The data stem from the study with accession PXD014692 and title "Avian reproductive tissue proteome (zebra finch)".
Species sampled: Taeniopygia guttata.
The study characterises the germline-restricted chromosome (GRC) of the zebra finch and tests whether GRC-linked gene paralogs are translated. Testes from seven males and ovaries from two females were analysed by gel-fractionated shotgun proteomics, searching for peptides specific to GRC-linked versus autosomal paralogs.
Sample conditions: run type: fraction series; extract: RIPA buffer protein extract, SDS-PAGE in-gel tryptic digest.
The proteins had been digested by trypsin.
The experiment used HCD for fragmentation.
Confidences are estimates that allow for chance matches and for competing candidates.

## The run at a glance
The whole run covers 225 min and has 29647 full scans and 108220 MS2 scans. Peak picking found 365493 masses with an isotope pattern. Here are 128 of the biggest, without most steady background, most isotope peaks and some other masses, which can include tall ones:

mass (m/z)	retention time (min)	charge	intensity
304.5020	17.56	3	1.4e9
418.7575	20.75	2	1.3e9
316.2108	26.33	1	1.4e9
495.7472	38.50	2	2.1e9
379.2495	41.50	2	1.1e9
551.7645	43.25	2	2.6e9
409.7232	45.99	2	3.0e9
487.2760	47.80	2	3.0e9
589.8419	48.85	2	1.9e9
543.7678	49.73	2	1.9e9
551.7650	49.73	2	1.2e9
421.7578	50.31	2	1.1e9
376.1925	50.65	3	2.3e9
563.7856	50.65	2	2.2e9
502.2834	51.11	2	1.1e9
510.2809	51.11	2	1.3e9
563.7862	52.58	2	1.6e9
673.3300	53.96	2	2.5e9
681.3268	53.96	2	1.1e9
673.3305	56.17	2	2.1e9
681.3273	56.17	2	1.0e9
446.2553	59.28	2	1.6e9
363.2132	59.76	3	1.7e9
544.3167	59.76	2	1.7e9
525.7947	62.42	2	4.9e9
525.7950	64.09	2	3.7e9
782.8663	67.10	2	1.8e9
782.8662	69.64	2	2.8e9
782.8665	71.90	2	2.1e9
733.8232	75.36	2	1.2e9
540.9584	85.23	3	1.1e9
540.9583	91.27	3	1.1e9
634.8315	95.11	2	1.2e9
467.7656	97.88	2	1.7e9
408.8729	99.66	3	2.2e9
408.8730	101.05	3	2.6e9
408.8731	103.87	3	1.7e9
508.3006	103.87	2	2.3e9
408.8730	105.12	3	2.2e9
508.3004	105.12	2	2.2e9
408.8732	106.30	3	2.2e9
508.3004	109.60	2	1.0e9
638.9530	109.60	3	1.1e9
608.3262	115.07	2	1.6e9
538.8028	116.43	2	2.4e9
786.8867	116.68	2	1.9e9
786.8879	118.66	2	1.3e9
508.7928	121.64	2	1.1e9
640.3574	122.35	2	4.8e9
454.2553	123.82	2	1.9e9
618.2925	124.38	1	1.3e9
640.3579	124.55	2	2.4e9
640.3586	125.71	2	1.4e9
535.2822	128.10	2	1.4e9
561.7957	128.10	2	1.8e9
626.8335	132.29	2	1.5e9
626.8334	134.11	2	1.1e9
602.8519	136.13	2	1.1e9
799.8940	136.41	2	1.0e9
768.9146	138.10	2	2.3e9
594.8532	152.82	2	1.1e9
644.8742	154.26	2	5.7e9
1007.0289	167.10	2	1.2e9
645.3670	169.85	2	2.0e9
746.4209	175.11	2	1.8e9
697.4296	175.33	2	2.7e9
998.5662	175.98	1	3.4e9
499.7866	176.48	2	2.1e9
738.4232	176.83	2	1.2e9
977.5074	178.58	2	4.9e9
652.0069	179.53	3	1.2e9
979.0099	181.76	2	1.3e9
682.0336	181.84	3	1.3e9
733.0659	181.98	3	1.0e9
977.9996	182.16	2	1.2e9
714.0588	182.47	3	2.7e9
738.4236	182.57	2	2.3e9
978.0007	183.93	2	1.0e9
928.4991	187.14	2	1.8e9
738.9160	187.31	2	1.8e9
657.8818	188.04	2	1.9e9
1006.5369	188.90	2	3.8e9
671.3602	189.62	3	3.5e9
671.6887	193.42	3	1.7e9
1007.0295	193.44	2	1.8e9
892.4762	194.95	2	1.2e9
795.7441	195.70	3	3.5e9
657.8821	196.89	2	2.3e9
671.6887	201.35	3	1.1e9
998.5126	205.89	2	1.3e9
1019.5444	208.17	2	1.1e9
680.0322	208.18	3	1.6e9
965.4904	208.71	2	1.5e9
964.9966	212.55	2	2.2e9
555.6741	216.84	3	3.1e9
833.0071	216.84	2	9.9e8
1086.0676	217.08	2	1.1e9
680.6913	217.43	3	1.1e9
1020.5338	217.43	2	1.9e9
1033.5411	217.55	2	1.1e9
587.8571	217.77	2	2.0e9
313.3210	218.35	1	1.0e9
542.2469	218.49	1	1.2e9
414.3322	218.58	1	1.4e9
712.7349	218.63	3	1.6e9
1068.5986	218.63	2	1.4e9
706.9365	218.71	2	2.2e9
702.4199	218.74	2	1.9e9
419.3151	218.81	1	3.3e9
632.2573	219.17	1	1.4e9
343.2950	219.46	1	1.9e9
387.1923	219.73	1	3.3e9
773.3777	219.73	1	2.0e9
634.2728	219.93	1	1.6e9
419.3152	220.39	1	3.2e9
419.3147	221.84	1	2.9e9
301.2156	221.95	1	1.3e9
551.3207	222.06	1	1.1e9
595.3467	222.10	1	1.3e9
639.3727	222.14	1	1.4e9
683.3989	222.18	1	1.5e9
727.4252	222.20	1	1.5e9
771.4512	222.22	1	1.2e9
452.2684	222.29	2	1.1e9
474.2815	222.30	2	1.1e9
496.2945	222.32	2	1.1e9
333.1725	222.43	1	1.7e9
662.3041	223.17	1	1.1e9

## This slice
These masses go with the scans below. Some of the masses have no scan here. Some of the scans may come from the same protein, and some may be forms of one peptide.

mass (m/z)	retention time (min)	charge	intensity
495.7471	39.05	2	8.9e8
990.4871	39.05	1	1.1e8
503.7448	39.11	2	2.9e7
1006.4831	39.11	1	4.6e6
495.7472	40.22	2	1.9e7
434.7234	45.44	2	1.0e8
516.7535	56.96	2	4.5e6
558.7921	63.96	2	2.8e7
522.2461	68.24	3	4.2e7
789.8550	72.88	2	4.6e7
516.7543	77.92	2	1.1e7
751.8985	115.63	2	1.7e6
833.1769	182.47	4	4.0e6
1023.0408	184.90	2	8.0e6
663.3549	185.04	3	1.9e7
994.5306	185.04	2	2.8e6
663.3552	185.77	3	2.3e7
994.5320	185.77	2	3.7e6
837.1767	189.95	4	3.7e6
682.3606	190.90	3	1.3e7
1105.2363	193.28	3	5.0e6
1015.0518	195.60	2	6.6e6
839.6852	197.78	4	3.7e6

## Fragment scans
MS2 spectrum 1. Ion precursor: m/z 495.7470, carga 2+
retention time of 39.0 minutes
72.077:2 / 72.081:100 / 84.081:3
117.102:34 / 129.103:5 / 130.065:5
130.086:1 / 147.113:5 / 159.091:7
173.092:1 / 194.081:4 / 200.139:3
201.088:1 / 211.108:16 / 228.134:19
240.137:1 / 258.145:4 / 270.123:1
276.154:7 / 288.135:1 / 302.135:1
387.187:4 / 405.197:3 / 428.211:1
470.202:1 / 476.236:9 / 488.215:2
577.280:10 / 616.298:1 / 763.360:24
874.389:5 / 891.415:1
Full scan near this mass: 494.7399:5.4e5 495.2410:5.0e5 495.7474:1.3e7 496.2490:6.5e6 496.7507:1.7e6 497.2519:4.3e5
Fragment ions: 147.113 [y1], 276.154 [y2], 405.197 [y3], 476.236 [y4], 577.280 [y5], 763.360 [y6], 891.415 [y7], 228.134 [b2], 129.103 [y1-18], 130.086 [y1-17], 258.145 [y2-18], 387.187 [y3-18], 874.389 [y7-17], 211.108 [b2-17], 200.139 [a2], 173.092 [int. TA], 201.088 [int. AE], 270.123 [int. WT-18], 288.135 [int. WT], 302.135 [int. TAE], 488.215 [int. WTAE], 72.081 [imm V], 84.081 [imm K-17], 159.091 [imm W]
Best hit: VQWTAEEK
Reliability: firm
Other contenders: none
Source protein: Hemoglobin subunit beta (B5G106) (or a close relative)

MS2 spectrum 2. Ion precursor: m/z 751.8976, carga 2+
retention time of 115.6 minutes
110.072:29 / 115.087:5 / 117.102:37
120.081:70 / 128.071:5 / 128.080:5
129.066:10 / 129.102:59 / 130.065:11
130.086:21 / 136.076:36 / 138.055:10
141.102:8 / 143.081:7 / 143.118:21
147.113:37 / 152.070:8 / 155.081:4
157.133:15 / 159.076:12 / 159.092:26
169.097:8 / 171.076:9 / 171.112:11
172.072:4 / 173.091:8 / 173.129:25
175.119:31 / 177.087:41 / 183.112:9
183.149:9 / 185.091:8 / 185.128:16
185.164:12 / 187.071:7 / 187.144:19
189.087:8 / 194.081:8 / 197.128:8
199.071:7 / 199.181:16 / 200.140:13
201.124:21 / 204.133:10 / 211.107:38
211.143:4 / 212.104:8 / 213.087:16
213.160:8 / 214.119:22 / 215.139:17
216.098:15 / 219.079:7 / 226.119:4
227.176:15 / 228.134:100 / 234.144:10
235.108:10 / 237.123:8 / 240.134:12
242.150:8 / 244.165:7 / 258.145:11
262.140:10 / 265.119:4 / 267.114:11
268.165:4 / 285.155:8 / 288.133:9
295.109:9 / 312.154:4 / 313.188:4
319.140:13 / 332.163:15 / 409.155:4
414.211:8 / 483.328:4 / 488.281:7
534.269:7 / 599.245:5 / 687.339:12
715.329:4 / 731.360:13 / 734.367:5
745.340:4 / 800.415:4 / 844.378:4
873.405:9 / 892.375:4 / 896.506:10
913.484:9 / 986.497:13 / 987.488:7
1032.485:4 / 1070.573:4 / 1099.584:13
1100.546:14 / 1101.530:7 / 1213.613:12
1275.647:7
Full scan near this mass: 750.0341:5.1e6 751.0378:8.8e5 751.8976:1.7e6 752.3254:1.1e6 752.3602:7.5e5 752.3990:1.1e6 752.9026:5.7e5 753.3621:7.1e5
Fragment ions: 177.087 [y2], 1275.647 [y11], 228.134 [b2], 414.211 [b3], 715.329 [b6], 844.378 [b7], 1100.546 [b9], 1213.613 [b10], 159.076 [y2-18], 211.107 [b2-17], 200.140 [a2], 687.339 [a6], 483.328 [int. KQLI], 159.092 [imm W]
Best hit: VQWTAEEKQLITG
Reliability: firm
Other contenders: none
Source protein: Hemoglobin subunit beta (B5G106) (or a close relative)

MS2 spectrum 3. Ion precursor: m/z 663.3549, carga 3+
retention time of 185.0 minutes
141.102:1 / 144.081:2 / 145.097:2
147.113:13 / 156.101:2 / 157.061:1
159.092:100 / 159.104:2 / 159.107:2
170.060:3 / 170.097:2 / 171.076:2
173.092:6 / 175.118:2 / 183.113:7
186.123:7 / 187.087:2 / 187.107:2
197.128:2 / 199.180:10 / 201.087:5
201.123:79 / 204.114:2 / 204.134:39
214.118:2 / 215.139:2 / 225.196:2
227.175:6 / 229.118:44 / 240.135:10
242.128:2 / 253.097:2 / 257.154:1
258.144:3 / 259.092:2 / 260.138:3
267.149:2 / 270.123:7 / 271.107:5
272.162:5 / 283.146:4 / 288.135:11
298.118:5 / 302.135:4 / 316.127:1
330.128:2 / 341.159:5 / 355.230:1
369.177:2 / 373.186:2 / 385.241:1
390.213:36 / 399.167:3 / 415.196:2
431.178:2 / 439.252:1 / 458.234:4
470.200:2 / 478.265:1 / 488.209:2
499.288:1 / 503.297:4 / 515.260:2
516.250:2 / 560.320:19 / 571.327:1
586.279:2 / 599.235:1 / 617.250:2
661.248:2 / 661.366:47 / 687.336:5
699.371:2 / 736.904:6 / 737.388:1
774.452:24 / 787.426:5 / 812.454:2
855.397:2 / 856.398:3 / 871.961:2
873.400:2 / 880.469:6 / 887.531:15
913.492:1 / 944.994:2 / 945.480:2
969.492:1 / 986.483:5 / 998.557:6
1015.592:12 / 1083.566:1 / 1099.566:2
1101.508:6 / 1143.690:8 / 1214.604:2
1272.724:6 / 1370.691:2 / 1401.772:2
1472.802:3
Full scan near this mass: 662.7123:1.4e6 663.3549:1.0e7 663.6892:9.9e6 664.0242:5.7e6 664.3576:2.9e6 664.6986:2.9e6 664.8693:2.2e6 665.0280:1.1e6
Fragment ions: 147.113 [y1], 204.134 [y2], 390.213 [y3], 503.297 [y4], 560.320 [y5], 661.366 [y6], 774.452 [y7], 887.531 [y8], 1015.592 [y9], 1143.690 [y10], 1272.724 [y11], 1401.772 [y12], 1472.802 [y13], 736.904 [y13(2+)], 787.426 [y14(2+)], 880.469 [y15(2+)], 944.994 [y16(2+)], 229.118 [b2], 415.196 [b3], 516.250 [b4], 1101.508 [b9], 1214.604 [b10], 186.123 [y2-18], 187.107 [y2-17], 373.186 [y3-17], 998.557 [y9-17], 499.288 [y9-18(2+)], 871.961 [y15-17(2+)], 201.123 [a2], 145.097 [int. TA-28], 173.092 [int. TA], 197.128 [int. IT-18], 199.180 [int. LI-28], 201.087 [int. AE], 215.139 [int. IT], 227.175 [int. LI], 240.135 [int. EK-18], 258.144 [int. EK], 259.092 [int. EE], 260.138 [int. WT-28], 270.123 [int. WT-18], 272.162 [int. ITG], 288.135 [int. WT], 302.135 [int. TAE], 316.127 [int. Q(deam)W], 330.128 [int. AEE], 431.178 [int. TAEE], 159.092 [imm W]
Best hit: VQ(deam)WTAEEKQLITGLWGK
Reliability: firm
Other contenders: none
Source protein: Hemoglobin subunit beta (B5G106) (or a close relative)

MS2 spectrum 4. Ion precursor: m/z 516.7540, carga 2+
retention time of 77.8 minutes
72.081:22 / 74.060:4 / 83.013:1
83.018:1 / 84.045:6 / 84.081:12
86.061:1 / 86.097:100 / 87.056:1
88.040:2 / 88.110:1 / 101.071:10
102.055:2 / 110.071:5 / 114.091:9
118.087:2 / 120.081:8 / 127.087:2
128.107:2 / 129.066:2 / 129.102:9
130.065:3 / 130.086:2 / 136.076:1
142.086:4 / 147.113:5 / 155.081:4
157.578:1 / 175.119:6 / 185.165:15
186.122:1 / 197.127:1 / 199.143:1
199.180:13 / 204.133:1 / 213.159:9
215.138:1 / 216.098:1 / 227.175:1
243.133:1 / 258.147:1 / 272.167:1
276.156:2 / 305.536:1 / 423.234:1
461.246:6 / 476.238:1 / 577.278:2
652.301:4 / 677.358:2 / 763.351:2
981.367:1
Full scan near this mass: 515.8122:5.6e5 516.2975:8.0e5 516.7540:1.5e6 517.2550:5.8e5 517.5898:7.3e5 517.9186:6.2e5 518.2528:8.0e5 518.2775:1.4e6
Against scan 1, this peptide measures about 42.01 Da heavier. The peaks in common include that scan's y1, y2, y4, y5 and y6.
Fragment ions: 147.113 [y1], 276.156 [y2], 476.238 [y4], 577.278 [y5], 763.351 [y6], 142.086 [b1], 129.102 [y1-18], 130.086 [y1-17], 258.147 [y2-18], 114.091 [a1], 72.081 [imm V], 74.060 [imm T], 84.045 [imm E-18], 84.081 [imm K-17], 101.071 [imm Q], 102.055 [imm E]
Best hit: (ac)-VQWTAEEK
Reliability: firm
Other contenders: none
Source protein: Hemoglobin subunit beta (B5G106) (or a close relative)

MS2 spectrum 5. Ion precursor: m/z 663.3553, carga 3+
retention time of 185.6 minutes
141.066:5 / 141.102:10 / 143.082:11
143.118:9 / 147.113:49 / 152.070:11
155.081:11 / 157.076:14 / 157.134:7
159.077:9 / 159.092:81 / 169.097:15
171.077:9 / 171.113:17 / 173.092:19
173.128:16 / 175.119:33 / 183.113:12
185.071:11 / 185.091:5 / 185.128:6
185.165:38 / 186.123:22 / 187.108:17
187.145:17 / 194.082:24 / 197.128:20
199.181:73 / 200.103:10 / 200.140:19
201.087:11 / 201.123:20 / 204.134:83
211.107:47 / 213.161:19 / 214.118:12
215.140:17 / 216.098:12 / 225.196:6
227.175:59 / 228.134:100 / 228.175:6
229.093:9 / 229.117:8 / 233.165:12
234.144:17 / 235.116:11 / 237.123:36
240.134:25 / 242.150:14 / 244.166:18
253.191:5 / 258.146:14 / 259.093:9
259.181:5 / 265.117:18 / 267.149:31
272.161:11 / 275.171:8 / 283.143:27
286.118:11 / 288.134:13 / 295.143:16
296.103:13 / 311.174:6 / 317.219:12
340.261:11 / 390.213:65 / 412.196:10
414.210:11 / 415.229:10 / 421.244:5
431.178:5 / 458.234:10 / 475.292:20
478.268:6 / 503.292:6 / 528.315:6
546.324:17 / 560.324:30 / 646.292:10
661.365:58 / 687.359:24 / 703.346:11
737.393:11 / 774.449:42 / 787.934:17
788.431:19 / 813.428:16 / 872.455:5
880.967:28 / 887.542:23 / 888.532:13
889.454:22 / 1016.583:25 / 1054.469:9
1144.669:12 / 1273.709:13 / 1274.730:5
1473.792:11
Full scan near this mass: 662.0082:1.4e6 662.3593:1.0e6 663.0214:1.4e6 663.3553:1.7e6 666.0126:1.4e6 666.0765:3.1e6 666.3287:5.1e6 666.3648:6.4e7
The same precursor as scan 3. A modification may sit on another residue here, which would move the fragments between the two sites. Recurring here: scan 3's y1, y2, y3, y4, y5, y6, y7 and y8.
Fragment ions: 147.113 [y1], 204.134 [y2], 390.213 [y3], 503.292 [y4], 560.324 [y5], 661.365 [y6], 774.449 [y7], 887.542 [y8], 1016.583 [y9], 1144.669 [y10], 1273.709 [y11], 1473.792 [y13], 737.393 [y13(2+)], 787.934 [y14(2+)], 880.967 [y15(2+)], 228.134 [b2], 414.210 [b3], 186.123 [y2-18], 187.108 [y2-17], 872.455 [y15-17(2+)], 211.107 [b2-17], 200.140 [a2], 272.161 [int. ITG], 431.178 [int. TAEE], 159.092 [imm W], 788.431 [y14(2+) 13C]
Best hit: VQWTAEEKQ(deam)LITGLWGK
Reliability: firm
Other contenders: none
Source protein: Hemoglobin subunit beta (B5G106) (or a close relative)

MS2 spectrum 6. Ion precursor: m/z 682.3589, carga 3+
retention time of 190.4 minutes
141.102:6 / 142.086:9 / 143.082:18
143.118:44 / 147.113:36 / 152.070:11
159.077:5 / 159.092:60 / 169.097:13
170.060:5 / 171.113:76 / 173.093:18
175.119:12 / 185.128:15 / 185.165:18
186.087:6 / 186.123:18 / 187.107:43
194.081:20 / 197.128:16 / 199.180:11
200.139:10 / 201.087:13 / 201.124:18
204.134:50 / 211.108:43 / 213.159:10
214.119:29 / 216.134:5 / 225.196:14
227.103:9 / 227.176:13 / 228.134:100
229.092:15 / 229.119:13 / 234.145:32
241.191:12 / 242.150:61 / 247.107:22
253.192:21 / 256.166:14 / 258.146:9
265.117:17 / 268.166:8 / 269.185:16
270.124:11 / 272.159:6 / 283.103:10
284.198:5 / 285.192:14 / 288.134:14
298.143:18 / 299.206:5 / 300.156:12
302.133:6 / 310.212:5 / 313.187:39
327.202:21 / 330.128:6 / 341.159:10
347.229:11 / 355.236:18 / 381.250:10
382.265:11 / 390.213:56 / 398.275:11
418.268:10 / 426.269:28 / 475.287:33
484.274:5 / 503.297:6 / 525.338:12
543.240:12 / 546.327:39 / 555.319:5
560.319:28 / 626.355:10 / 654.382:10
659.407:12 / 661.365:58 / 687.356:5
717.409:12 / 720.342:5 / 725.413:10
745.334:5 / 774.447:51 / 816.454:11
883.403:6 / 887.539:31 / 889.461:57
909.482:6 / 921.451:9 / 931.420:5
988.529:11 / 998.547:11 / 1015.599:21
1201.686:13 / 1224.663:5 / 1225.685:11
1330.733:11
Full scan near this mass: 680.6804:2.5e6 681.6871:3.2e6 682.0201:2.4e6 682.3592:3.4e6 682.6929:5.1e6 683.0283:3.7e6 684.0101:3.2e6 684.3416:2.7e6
Compared with scan 5, the neutral mass is about 57.01 Da heavier. The peaks in common include scan 5's y1, y2, y3, y4, y5, y6, y7 and y8. Shifted by that mass, divided by the ion's charge: that scan's y10 to 1201.686, y11 to 1330.733, y15(2+) to 909.482.
Fragment ions: 147.113 [y1], 204.134 [y2], 390.213 [y3], 503.297 [y4], 560.319 [y5], 661.365 [y6], 774.447 [y7], 887.539 [y8], 1015.599 [y9], 1201.686 [y10], 1330.733 [y11], 909.482 [y15(2+)], 228.134 [b2], 186.123 [y2-18], 187.107 [y2-17], 211.108 [b2-17], 200.139 [a2], 272.159 [int. ITG], 302.133 [int. TAE], 330.128 [int. AEE], 355.236 [int. QLI], 159.092 [imm W]
Best hit: VQWTAEEK(cm)QLITGLWGK
Reliability: fair
Other contenders: none
Source protein: Hemoglobin subunit beta (B5G106) (or a close relative), if the peptide is right

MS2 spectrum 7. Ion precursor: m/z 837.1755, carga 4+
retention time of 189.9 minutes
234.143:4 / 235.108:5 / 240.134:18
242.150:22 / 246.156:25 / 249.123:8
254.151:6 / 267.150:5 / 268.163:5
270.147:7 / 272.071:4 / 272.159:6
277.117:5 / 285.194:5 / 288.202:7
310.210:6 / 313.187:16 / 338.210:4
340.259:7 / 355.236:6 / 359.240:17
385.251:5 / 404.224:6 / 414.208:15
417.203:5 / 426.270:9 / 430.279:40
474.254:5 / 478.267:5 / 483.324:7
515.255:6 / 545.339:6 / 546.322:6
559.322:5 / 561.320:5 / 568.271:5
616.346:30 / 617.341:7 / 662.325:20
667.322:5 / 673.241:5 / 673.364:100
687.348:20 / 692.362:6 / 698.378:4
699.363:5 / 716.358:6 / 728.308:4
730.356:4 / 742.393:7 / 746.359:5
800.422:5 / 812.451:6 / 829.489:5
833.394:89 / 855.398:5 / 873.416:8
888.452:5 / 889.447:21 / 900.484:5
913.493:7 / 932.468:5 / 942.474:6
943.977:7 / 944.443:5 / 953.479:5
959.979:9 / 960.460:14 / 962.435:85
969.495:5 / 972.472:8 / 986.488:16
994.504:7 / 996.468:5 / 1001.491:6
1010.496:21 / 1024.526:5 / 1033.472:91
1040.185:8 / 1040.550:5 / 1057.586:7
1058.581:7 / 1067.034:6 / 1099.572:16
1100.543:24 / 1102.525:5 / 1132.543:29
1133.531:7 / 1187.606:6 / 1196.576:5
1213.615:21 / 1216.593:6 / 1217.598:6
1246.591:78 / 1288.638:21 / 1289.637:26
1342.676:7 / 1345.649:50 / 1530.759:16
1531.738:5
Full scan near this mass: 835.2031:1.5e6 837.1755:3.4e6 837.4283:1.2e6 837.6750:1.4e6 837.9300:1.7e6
Compared with scan 2, this peptide measures about 1842.89 Da heavier. Recurring here: scan 2's b3, b9 and b10.
Fragment ions: 246.156 [y2], 359.240 [y3], 430.279 [y4], 559.322 [y5], 616.346 [y6], 673.364 [y7], 833.394 [y8], 417.203 [y8(2+)], 962.435 [y9], 1033.472 [y10], 1132.543 [y11], 1246.591 [y12], 1345.649 [y13], 1530.759 [y15], 959.979 [y18(2+)], 1010.496 [y19(2+)], 1067.034 [y20(2+)], 1187.606 [y22(2+)], 1040.185 [y28(3+)], 414.208 [b3], 515.255 [b4], 972.472 [b8], 1100.543 [b9], 1213.615 [b10], 944.443 [y9-18], 1001.491 [y19-18(2+)], 1196.576 [b10-17], 242.150 [int. QL], 254.151 [int. ITG-18], 272.159 [int. ITG], 285.194 [int. GKV], 313.187 [int. VNV], 355.236 [int. QLI]
Best hit: VQWTAEEKQLITGLW(diox)GKVNVAEC(cam)GGEALAR
Reliability: fair
Other contenders: none
Source protein: Hemoglobin subunit beta (B5G106) (or a close relative), if the peptide is right

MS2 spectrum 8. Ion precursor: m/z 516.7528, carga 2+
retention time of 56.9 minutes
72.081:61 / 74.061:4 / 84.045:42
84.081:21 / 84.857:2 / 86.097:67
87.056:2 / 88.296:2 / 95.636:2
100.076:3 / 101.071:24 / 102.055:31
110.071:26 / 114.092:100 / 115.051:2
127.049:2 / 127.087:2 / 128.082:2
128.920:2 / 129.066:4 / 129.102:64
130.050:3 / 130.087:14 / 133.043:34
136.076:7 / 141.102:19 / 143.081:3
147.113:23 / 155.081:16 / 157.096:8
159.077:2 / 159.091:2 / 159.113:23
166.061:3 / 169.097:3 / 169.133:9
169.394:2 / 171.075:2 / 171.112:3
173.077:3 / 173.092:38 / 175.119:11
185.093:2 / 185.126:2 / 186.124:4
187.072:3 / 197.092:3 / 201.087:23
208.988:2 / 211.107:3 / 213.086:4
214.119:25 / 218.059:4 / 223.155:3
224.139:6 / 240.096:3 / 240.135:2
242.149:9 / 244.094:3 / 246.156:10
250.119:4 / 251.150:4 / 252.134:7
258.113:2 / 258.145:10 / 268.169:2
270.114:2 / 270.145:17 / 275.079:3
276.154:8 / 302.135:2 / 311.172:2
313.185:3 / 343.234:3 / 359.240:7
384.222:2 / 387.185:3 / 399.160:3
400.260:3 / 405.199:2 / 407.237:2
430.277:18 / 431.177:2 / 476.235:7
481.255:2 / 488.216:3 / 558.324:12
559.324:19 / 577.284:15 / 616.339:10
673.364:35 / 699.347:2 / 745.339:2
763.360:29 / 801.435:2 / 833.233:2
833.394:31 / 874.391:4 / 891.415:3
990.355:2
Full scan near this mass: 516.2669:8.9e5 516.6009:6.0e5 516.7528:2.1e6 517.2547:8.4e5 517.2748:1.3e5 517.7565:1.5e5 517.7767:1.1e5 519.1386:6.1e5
Same precursor as scan 4, but 21 min earlier. The peaks in common include scan 4's y1, y2, y4, y5 and y6.
Fragment ions: 147.113 [y1], 276.154 [y2], 405.199 [y3], 476.235 [y4], 577.284 [y5], 763.360 [y6], 891.415 [y7], 270.145 [b2], 129.102 [y1-18], 130.087 [y1-17], 258.145 [y2-18], 387.185 [y3-18], 874.391 [y7-17], 252.134 [b2-18], 114.092 [a1], 242.149 [a2], 302.135 [int. TAE], 431.177 [int. TAEE], 488.216 [int. WTAE], 72.081 [imm V], 74.061 [imm T], 84.045 [imm E-18], 84.081 [imm K-17], 101.071 [imm Q], 102.055 [imm E], 159.091 [imm W]
Best hit: (ac)-VQWTAEEK
Reliability: firm
Other contenders: none
Source protein: Hemoglobin subunit beta (B5G106) (or a close relative)

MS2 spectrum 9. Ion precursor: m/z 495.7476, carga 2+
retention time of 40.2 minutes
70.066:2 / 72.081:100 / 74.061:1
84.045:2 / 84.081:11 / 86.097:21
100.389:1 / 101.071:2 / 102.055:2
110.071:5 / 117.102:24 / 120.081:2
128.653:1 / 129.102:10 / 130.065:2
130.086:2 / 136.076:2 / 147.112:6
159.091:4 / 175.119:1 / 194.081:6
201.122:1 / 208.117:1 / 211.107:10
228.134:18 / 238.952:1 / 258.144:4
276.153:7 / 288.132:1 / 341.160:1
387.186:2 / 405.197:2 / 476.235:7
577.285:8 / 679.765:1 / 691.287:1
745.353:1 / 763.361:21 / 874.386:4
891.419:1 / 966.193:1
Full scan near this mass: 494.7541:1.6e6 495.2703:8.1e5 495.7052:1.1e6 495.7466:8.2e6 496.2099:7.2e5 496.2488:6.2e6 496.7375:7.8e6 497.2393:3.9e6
The same precursor as scan 1. The peaks in common include scan 1's b2, y1, y2, y3, y4, y5, y6 and y7.
Fragment ions: 147.112 [y1], 276.153 [y2], 405.197 [y3], 476.235 [y4], 577.285 [y5], 763.361 [y6], 891.419 [y7], 228.134 [b2], 129.102 [y1-18], 130.086 [y1-17], 258.144 [y2-18], 387.186 [y3-18], 745.353 [y6-18], 874.386 [y7-17], 211.107 [b2-17], 288.132 [int. WT], 72.081 [imm V], 74.061 [imm T], 84.045 [imm E-18], 84.081 [imm K-17], 101.071 [imm Q], 102.055 [imm E], 159.091 [imm W]
Best hit: VQWTAEEK
Reliability: firm
Other contenders: none
Source protein: Hemoglobin subunit beta (B5G106) (or a close relative)

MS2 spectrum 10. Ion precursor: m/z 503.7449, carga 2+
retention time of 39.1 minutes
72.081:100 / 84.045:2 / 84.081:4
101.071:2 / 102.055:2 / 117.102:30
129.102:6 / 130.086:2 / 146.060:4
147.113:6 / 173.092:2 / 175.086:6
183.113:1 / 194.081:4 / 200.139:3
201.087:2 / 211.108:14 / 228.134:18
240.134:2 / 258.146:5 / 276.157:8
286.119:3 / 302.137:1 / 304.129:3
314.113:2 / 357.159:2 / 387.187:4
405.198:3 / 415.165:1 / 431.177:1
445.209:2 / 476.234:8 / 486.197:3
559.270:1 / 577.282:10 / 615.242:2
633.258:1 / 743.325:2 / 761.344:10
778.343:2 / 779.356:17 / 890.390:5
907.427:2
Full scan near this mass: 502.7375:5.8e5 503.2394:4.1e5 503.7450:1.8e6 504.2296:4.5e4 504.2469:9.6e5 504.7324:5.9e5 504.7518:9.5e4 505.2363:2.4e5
Compared with scan 9, the neutral mass is about 15.99 Da heavier. Recurring here: that scan's b2, y1, y2, y3, y4 and y5. Shifted by that mass: that scan's y6 to 779.356.
Fragment ions: 147.113 [y1], 276.157 [y2], 405.198 [y3], 476.234 [y4], 577.282 [y5], 779.356 [y6], 228.134 [b2], 129.102 [y1-18], 130.086 [y1-17], 258.146 [y2-18], 387.187 [y3-18], 559.270 [y5-18], 761.344 [y6-18], 890.390 [y7-17], 445.209 [y7-18(2+)], 211.108 [b2-17], 200.139 [a2], 173.092 [int. TA], 201.087 [int. AE], 286.119 [int. W(ox)T-18], 302.137 [int. TAE], 304.129 [int. W(ox)T], 431.177 [int. TAEE], 72.081 [imm V], 84.045 [imm E-18], 84.081 [imm K-17], 101.071 [imm Q], 102.055 [imm E]
Best hit: VQW(ox)TAEEK
Reliability: good
Other contenders: none
Source protein: Hemoglobin subunit beta (B5G106) (or a close relative)

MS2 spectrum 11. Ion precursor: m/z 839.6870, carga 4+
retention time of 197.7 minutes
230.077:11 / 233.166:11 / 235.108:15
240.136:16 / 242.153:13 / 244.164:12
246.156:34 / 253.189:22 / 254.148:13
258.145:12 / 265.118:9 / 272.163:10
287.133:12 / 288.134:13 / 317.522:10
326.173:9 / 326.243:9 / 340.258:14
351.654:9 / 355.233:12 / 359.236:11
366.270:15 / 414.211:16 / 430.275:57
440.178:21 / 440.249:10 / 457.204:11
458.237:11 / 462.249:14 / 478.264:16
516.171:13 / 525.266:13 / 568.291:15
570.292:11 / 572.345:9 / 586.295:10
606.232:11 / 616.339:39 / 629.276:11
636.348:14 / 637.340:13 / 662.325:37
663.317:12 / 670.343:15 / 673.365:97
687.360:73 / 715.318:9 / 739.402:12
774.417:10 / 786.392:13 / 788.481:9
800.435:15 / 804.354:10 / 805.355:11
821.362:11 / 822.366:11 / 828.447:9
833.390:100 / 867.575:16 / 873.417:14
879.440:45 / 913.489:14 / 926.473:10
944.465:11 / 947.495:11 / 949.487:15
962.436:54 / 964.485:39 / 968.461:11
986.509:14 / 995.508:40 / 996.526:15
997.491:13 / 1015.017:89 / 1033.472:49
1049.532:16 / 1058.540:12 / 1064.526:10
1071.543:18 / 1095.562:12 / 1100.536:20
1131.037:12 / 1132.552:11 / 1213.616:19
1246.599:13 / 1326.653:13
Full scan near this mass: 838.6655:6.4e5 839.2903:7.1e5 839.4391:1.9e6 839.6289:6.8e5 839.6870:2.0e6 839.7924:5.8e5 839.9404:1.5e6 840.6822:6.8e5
Relative to scan 2, this peptide measures about 1852.94 Da heavier. Shared peaks include that scan's b3, b9 and b10.
Fragment ions: 246.156 [y2], 359.236 [y3], 430.275 [y4], 616.339 [y6], 673.365 [y7], 833.390 [y8], 962.436 [y9], 1033.472 [y10], 1132.552 [y11], 1246.599 [y12], 414.211 [b3], 586.295 [b5], 1100.536 [b9], 1213.616 [b10], 568.291 [b5-18], 355.233 [int. QLI], 458.237 [int. TGLW]
Best hit: VQWTAEEKQLITGLWGK(ac)VNVAEC(cam)GGEALAR
Reliability: good
Other contenders: none
Source protein: Hemoglobin subunit beta (B5G106) (or a close relative)

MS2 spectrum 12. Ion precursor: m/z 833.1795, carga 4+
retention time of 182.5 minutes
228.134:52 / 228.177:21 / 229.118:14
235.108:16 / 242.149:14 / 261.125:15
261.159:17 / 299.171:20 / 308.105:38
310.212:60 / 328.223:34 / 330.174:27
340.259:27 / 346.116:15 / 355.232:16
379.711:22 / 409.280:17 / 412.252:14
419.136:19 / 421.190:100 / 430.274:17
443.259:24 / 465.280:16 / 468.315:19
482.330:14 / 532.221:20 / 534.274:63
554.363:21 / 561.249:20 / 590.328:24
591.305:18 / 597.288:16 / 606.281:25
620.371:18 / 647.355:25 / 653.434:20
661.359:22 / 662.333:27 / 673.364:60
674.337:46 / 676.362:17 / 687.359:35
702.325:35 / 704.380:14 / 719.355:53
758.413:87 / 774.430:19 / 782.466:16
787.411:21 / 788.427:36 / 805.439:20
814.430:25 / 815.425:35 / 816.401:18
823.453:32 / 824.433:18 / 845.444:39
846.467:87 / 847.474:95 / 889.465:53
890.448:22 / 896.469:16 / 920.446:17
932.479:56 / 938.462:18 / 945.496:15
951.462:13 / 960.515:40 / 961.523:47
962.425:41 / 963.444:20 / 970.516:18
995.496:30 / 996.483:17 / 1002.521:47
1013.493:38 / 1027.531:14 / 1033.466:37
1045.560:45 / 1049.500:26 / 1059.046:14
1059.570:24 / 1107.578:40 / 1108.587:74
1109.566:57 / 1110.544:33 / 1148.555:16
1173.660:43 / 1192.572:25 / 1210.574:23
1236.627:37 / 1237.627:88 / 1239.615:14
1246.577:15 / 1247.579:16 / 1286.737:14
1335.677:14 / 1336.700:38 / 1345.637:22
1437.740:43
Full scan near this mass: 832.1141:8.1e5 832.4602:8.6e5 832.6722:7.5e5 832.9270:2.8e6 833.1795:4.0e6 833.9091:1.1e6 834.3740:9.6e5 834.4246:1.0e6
Fragment ions: 430.274 [y4], 673.364 [y7], 962.425 [y9], 1033.466 [y10], 1246.577 [y12], 1345.637 [y13], 1107.578 [y21(2+)], 228.134 [b2], 920.446 [b16-17(2+)], 1247.579 [y12 13C]
Best hit: VQW(ox)TAEEKQLITGLWGKVNVAEC(cam)GGEALAR
Reliability: speculative
Other contenders: VQWTAEEKQLITGLW(ox)GKVNVAEC(cam)GGEALAR (speculative)
Source protein: Hemoglobin subunit beta (B5G106) (or a close relative), if the peptide is right

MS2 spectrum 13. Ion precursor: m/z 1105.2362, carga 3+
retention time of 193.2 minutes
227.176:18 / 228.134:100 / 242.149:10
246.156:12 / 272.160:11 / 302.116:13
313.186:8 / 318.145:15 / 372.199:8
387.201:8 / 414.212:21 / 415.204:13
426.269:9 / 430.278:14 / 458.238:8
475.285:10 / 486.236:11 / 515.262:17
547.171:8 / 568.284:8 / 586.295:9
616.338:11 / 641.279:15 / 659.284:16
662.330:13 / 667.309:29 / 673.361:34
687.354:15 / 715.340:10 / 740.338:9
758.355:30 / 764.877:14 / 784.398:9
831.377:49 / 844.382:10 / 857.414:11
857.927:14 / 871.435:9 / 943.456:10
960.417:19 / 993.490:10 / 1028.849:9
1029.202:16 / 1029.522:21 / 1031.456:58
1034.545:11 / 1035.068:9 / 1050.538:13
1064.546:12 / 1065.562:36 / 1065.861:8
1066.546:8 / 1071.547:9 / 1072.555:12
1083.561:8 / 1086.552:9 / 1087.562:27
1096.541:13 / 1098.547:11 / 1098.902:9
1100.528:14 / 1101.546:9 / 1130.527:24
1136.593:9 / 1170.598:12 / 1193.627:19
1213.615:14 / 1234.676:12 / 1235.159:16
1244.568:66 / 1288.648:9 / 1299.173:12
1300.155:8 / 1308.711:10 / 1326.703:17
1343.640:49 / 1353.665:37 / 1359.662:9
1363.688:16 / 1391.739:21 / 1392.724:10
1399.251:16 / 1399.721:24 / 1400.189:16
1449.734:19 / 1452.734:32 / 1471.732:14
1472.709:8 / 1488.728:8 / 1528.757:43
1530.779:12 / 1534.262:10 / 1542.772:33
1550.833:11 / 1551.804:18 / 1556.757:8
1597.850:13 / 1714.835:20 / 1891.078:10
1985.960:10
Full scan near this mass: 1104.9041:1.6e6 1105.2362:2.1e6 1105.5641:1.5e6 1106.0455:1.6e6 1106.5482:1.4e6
Against scan 11, this peptide measures about 42.03 Da lighter. Shared peaks include that scan's b3, b5, b9, b10, y2, y4, y6 and y7.
Fragment ions: 246.156 [y2], 430.278 [y4], 616.338 [y6], 673.361 [y7], 1530.779 [y15], 1029.522 [y28(3+)], 228.134 [b2], 414.212 [b3], 515.262 [b4], 586.295 [b5], 715.340 [b6], 844.382 [b7], 1100.528 [b9], 1213.615 [b10], 1326.703 [b11], 1597.850 [b14], 1034.545 [b18(2+)], 568.284 [b5-18], 1308.711 [b11-18], 272.160 [int. ITG], 313.186 [int. VNV], 372.199 [int. WGK], 458.238 [int. TGLW]
Best hit: VQWTAEEKQLITGLWGKVNVAEC(cam)GGEALAR
Reliability: firm
Other contenders: none
Source protein: Hemoglobin subunit beta (B5G106) (or a close relative)

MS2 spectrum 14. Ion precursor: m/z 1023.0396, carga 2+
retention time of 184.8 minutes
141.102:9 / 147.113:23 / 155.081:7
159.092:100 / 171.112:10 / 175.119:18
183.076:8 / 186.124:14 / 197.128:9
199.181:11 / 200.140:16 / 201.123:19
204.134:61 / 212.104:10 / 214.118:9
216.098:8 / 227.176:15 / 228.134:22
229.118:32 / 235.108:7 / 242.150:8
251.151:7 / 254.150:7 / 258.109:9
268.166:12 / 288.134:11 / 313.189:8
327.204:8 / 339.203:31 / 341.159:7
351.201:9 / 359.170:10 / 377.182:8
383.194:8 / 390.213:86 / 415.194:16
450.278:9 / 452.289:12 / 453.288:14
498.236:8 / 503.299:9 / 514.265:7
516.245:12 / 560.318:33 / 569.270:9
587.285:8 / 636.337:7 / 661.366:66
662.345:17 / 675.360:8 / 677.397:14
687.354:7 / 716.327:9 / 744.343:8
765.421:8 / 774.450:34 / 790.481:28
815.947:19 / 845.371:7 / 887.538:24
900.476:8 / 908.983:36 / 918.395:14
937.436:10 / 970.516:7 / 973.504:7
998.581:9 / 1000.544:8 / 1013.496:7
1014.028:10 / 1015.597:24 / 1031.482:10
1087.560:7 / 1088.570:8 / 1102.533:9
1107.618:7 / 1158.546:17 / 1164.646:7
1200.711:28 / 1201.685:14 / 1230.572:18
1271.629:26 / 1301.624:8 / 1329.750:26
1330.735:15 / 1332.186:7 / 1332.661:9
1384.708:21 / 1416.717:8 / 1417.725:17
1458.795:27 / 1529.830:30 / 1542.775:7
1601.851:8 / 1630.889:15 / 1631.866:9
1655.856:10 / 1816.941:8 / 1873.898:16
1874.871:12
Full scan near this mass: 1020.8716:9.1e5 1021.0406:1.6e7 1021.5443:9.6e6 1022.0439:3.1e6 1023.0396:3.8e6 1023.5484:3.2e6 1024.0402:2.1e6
Against scan 5, this peptide measures about 57.02 Da heavier. Shared peaks include that scan's y1, y2, y3, y4, y5, y6, y7 and y8. Shifted by that mass: that scan's y10 to 1201.685, y11 to 1330.735.
Fragment ions: 147.113 [y1], 204.134 [y2], 390.213 [y3], 503.299 [y4], 560.318 [y5], 661.366 [y6], 774.450 [y7], 887.538 [y8], 1015.597 [y9], 1201.685 [y10], 1330.735 [y11], 1631.866 [y14], 973.504 [y16(2+)], 228.134 [b2], 1158.546 [b9], 1271.629 [b10], 1384.708 [b11], 1542.775 [b13], 1655.856 [b14], 186.124 [y2-18], 900.476 [y15-18(2+)], 498.236 [b4-17], 569.270 [b5-17], 200.140 [a2], 1014.028 [prec-18(2+)], 171.112 [int. GL], 199.181 [int. LI-28], 227.176 [int. LI], 242.150 [int. QL], 288.134 [int. WT], 341.159 [int. WTA-18], 359.170 [int. WTA], 159.092 [imm W]
Best hit: VQWTAEEK(cm)QLITGLWGK
Reliability: fair
Other contenders: none
Source protein: Hemoglobin subunit beta (B5G106) (or a close relative), if the peptide is right

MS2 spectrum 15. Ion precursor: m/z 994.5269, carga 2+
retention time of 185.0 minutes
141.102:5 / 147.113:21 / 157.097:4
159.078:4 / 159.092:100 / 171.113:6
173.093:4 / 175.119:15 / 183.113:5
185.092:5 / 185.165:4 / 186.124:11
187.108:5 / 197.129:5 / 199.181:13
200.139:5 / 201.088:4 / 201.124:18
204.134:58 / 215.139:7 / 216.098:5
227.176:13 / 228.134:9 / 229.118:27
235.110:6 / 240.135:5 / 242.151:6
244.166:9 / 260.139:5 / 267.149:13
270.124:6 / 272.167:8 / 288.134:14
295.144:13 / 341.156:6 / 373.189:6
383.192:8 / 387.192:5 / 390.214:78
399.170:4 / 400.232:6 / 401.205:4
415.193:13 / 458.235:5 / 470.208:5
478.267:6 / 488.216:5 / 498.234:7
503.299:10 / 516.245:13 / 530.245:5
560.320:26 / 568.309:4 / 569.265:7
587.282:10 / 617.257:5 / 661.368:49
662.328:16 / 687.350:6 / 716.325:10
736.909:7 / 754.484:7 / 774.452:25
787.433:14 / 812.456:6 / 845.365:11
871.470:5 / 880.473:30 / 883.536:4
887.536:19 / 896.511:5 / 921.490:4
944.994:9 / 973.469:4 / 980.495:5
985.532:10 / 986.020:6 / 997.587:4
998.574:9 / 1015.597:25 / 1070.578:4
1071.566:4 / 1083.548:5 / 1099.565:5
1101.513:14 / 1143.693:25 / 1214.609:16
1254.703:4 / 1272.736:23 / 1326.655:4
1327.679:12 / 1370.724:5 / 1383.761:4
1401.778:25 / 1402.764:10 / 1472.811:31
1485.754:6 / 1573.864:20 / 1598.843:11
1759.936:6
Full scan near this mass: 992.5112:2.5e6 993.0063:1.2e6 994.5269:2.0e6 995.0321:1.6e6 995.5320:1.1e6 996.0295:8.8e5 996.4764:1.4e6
Same neutral mass as scan 3, in a different charge state and at about the same time. Shared peaks include that scan's y10, y11, y12, y13, y13(2+), y14(2+), y15(2+) and y16(2+).
Fragment ions: 147.113 [y1], 204.134 [y2], 390.214 [y3], 503.299 [y4], 560.320 [y5], 661.368 [y6], 774.452 [y7], 887.536 [y8], 1015.597 [y9], 1143.693 [y10], 1272.736 [y11], 1401.778 [y12], 1472.811 [y13], 736.909 [y13(2+)], 1573.864 [y14], 787.433 [y14(2+)], 1759.936 [y15], 880.473 [y15(2+)], 944.994 [y16(2+)], 229.118 [b2], 516.245 [b4], 587.282 [b5], 716.325 [b6], 845.365 [b7], 973.469 [b8], 1101.513 [b9], 1214.609 [b10], 1327.679 [b11], 1485.754 [b13], 1598.843 [b14], 186.124 [y2-18], 187.108 [y2-17], 373.189 [y3-17], 997.587 [y9-18], 998.574 [y9-17], 1383.761 [y12-18], 871.470 [y15-18(2+)], 498.234 [b4-18], 201.124 [a2], 985.532 [prec-18(2+)], 986.020 [prec-17(2+)], 159.078 [int. TG], 171.113 [int. GL], 173.093 [int. TA], 197.129 [int. IT-18], 199.181 [int. LI-28], 201.088 [int. AE], 215.139 [int. IT], 227.176 [int. LI], 242.151 [int. QL], 260.139 [int. WT-28], 270.124 [int. WT-18], 288.134 [int. WT], 488.216 [int. Q(deam)WTA], 159.092 [imm W]
Best hit: VQ(deam)WTAEEKQLITGLWGK
Reliability: firm
Other contenders: none
Source protein: Hemoglobin subunit beta (B5G106) (or a close relative)

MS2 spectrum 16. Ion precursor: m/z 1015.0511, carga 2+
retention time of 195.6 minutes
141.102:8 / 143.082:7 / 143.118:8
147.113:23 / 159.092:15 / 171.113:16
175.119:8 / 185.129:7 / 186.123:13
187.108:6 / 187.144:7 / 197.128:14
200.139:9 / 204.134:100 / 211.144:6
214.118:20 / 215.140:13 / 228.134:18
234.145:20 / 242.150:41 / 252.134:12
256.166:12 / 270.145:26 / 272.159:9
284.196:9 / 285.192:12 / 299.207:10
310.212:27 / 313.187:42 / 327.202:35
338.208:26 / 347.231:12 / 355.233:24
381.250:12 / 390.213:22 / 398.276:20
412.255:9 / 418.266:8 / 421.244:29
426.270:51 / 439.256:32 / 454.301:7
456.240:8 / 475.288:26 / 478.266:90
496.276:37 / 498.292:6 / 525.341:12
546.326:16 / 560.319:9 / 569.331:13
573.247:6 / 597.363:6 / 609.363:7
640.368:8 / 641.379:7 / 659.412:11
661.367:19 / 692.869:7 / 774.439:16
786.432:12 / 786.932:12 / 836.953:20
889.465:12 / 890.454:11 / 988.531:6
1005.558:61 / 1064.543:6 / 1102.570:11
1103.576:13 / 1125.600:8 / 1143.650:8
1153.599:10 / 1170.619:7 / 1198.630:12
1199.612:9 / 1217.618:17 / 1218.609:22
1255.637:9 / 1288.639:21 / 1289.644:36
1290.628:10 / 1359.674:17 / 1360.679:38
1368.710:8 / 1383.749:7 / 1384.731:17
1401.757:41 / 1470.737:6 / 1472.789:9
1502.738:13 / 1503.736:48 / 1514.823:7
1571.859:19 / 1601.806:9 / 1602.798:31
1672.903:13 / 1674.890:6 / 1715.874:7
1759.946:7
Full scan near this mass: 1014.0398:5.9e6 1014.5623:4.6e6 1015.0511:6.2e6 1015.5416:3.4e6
Relative to scan 8, this peptide measures about 996.60 Da heavier. Recurring here: scan 8's b2 and y1. Shifted by that mass: that scan's y6 to 1759.946 (y15 here).
Fragment ions: 147.113 [y1], 204.134 [y2], 390.213 [y3], 560.319 [y5], 661.367 [y6], 774.439 [y7], 1401.757 [y12], 1472.789 [y13], 1759.946 [y15], 270.145 [b2], 1255.637 [b10], 1368.710 [b11], 186.123 [y2-18], 187.108 [y2-17], 1383.749 [y12-18], 1384.731 [y12-17], 692.869 [y12-17(2+)], 252.134 [b2-18], 242.150 [a2], 272.159 [int. ITG], 355.233 [int. QLI], 159.092 [imm W]
Best hit: (ac)-VQWTAEEKQLITGLWGK
Reliability: good
Other contenders: none
Source protein: Hemoglobin subunit beta (B5G106) (or a close relative)

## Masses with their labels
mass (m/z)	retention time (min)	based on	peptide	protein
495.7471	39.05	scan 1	VQWTAEEK	Hemoglobin subunit beta (B5G106) (or a close relative)
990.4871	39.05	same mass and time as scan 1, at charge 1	VQWTAEEK	Hemoglobin subunit beta (B5G106) (or a close relative)
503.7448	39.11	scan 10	VQW(ox)TAEEK	Hemoglobin subunit beta (B5G106) (or a close relative)
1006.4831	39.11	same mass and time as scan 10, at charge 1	VQW(ox)TAEEK	Hemoglobin subunit beta (B5G106) (or a close relative)
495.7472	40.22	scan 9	VQWTAEEK	Hemoglobin subunit beta (B5G106) (or a close relative)
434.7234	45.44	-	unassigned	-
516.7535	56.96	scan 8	(ac)-VQWTAEEK	Hemoglobin subunit beta (B5G106) (or a close relative)
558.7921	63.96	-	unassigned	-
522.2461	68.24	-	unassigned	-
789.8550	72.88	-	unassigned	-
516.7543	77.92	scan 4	(ac)-VQWTAEEK	Hemoglobin subunit beta (B5G106) (or a close relative)
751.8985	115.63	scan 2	VQWTAEEKQLITG	Hemoglobin subunit beta (B5G106) (or a close relative)
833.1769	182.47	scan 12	VQW(ox)TAEEKQLITGLWGKVNVAEC(cam)GGEALAR (only a guess)	Hemoglobin subunit beta (B5G106) (or a close relative), if the peptide is right
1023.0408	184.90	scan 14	VQWTAEEK(cm)QLITGLWGK (uncertain)	Hemoglobin subunit beta (B5G106) (or a close relative), if the peptide is right
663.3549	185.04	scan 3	VQ(deam)WTAEEKQLITGLWGK	Hemoglobin subunit beta (B5G106) (or a close relative)
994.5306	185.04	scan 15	VQ(deam)WTAEEKQLITGLWGK	Hemoglobin subunit beta (B5G106) (or a close relative)
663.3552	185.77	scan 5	VQWTAEEKQ(deam)LITGLWGK	Hemoglobin subunit beta (B5G106) (or a close relative)
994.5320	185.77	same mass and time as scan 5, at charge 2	VQWTAEEKQ(deam)LITGLWGK	Hemoglobin subunit beta (B5G106) (or a close relative)
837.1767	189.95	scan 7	VQWTAEEKQLITGLW(diox)GKVNVAEC(cam)GGEALAR (uncertain)	Hemoglobin subunit beta (B5G106) (or a close relative), if the peptide is right
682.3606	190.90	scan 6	VQWTAEEK(cm)QLITGLWGK (uncertain)	Hemoglobin subunit beta (B5G106) (or a close relative), if the peptide is right
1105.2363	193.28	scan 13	VQWTAEEKQLITGLWGKVNVAEC(cam)GGEALAR	Hemoglobin subunit beta (B5G106) (or a close relative)
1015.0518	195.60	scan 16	(ac)-VQWTAEEKQLITGLWGK	Hemoglobin subunit beta (B5G106) (or a close relative)
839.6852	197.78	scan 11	VQWTAEEKQLITGLWGK(ac)VNVAEC(cam)GGEALAR	Hemoglobin subunit beta (B5G106) (or a close relative)

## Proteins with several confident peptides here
- Scans 1, 2, 3, 4, 5, 8, 9, 10, 11, 13, 15 and 16: 4 peptides of Hemoglobin subunit beta (B5G106). These scans cover residues 2-31 of its 147 residues. Scans 6, 7, 12 and 14 may belong here too.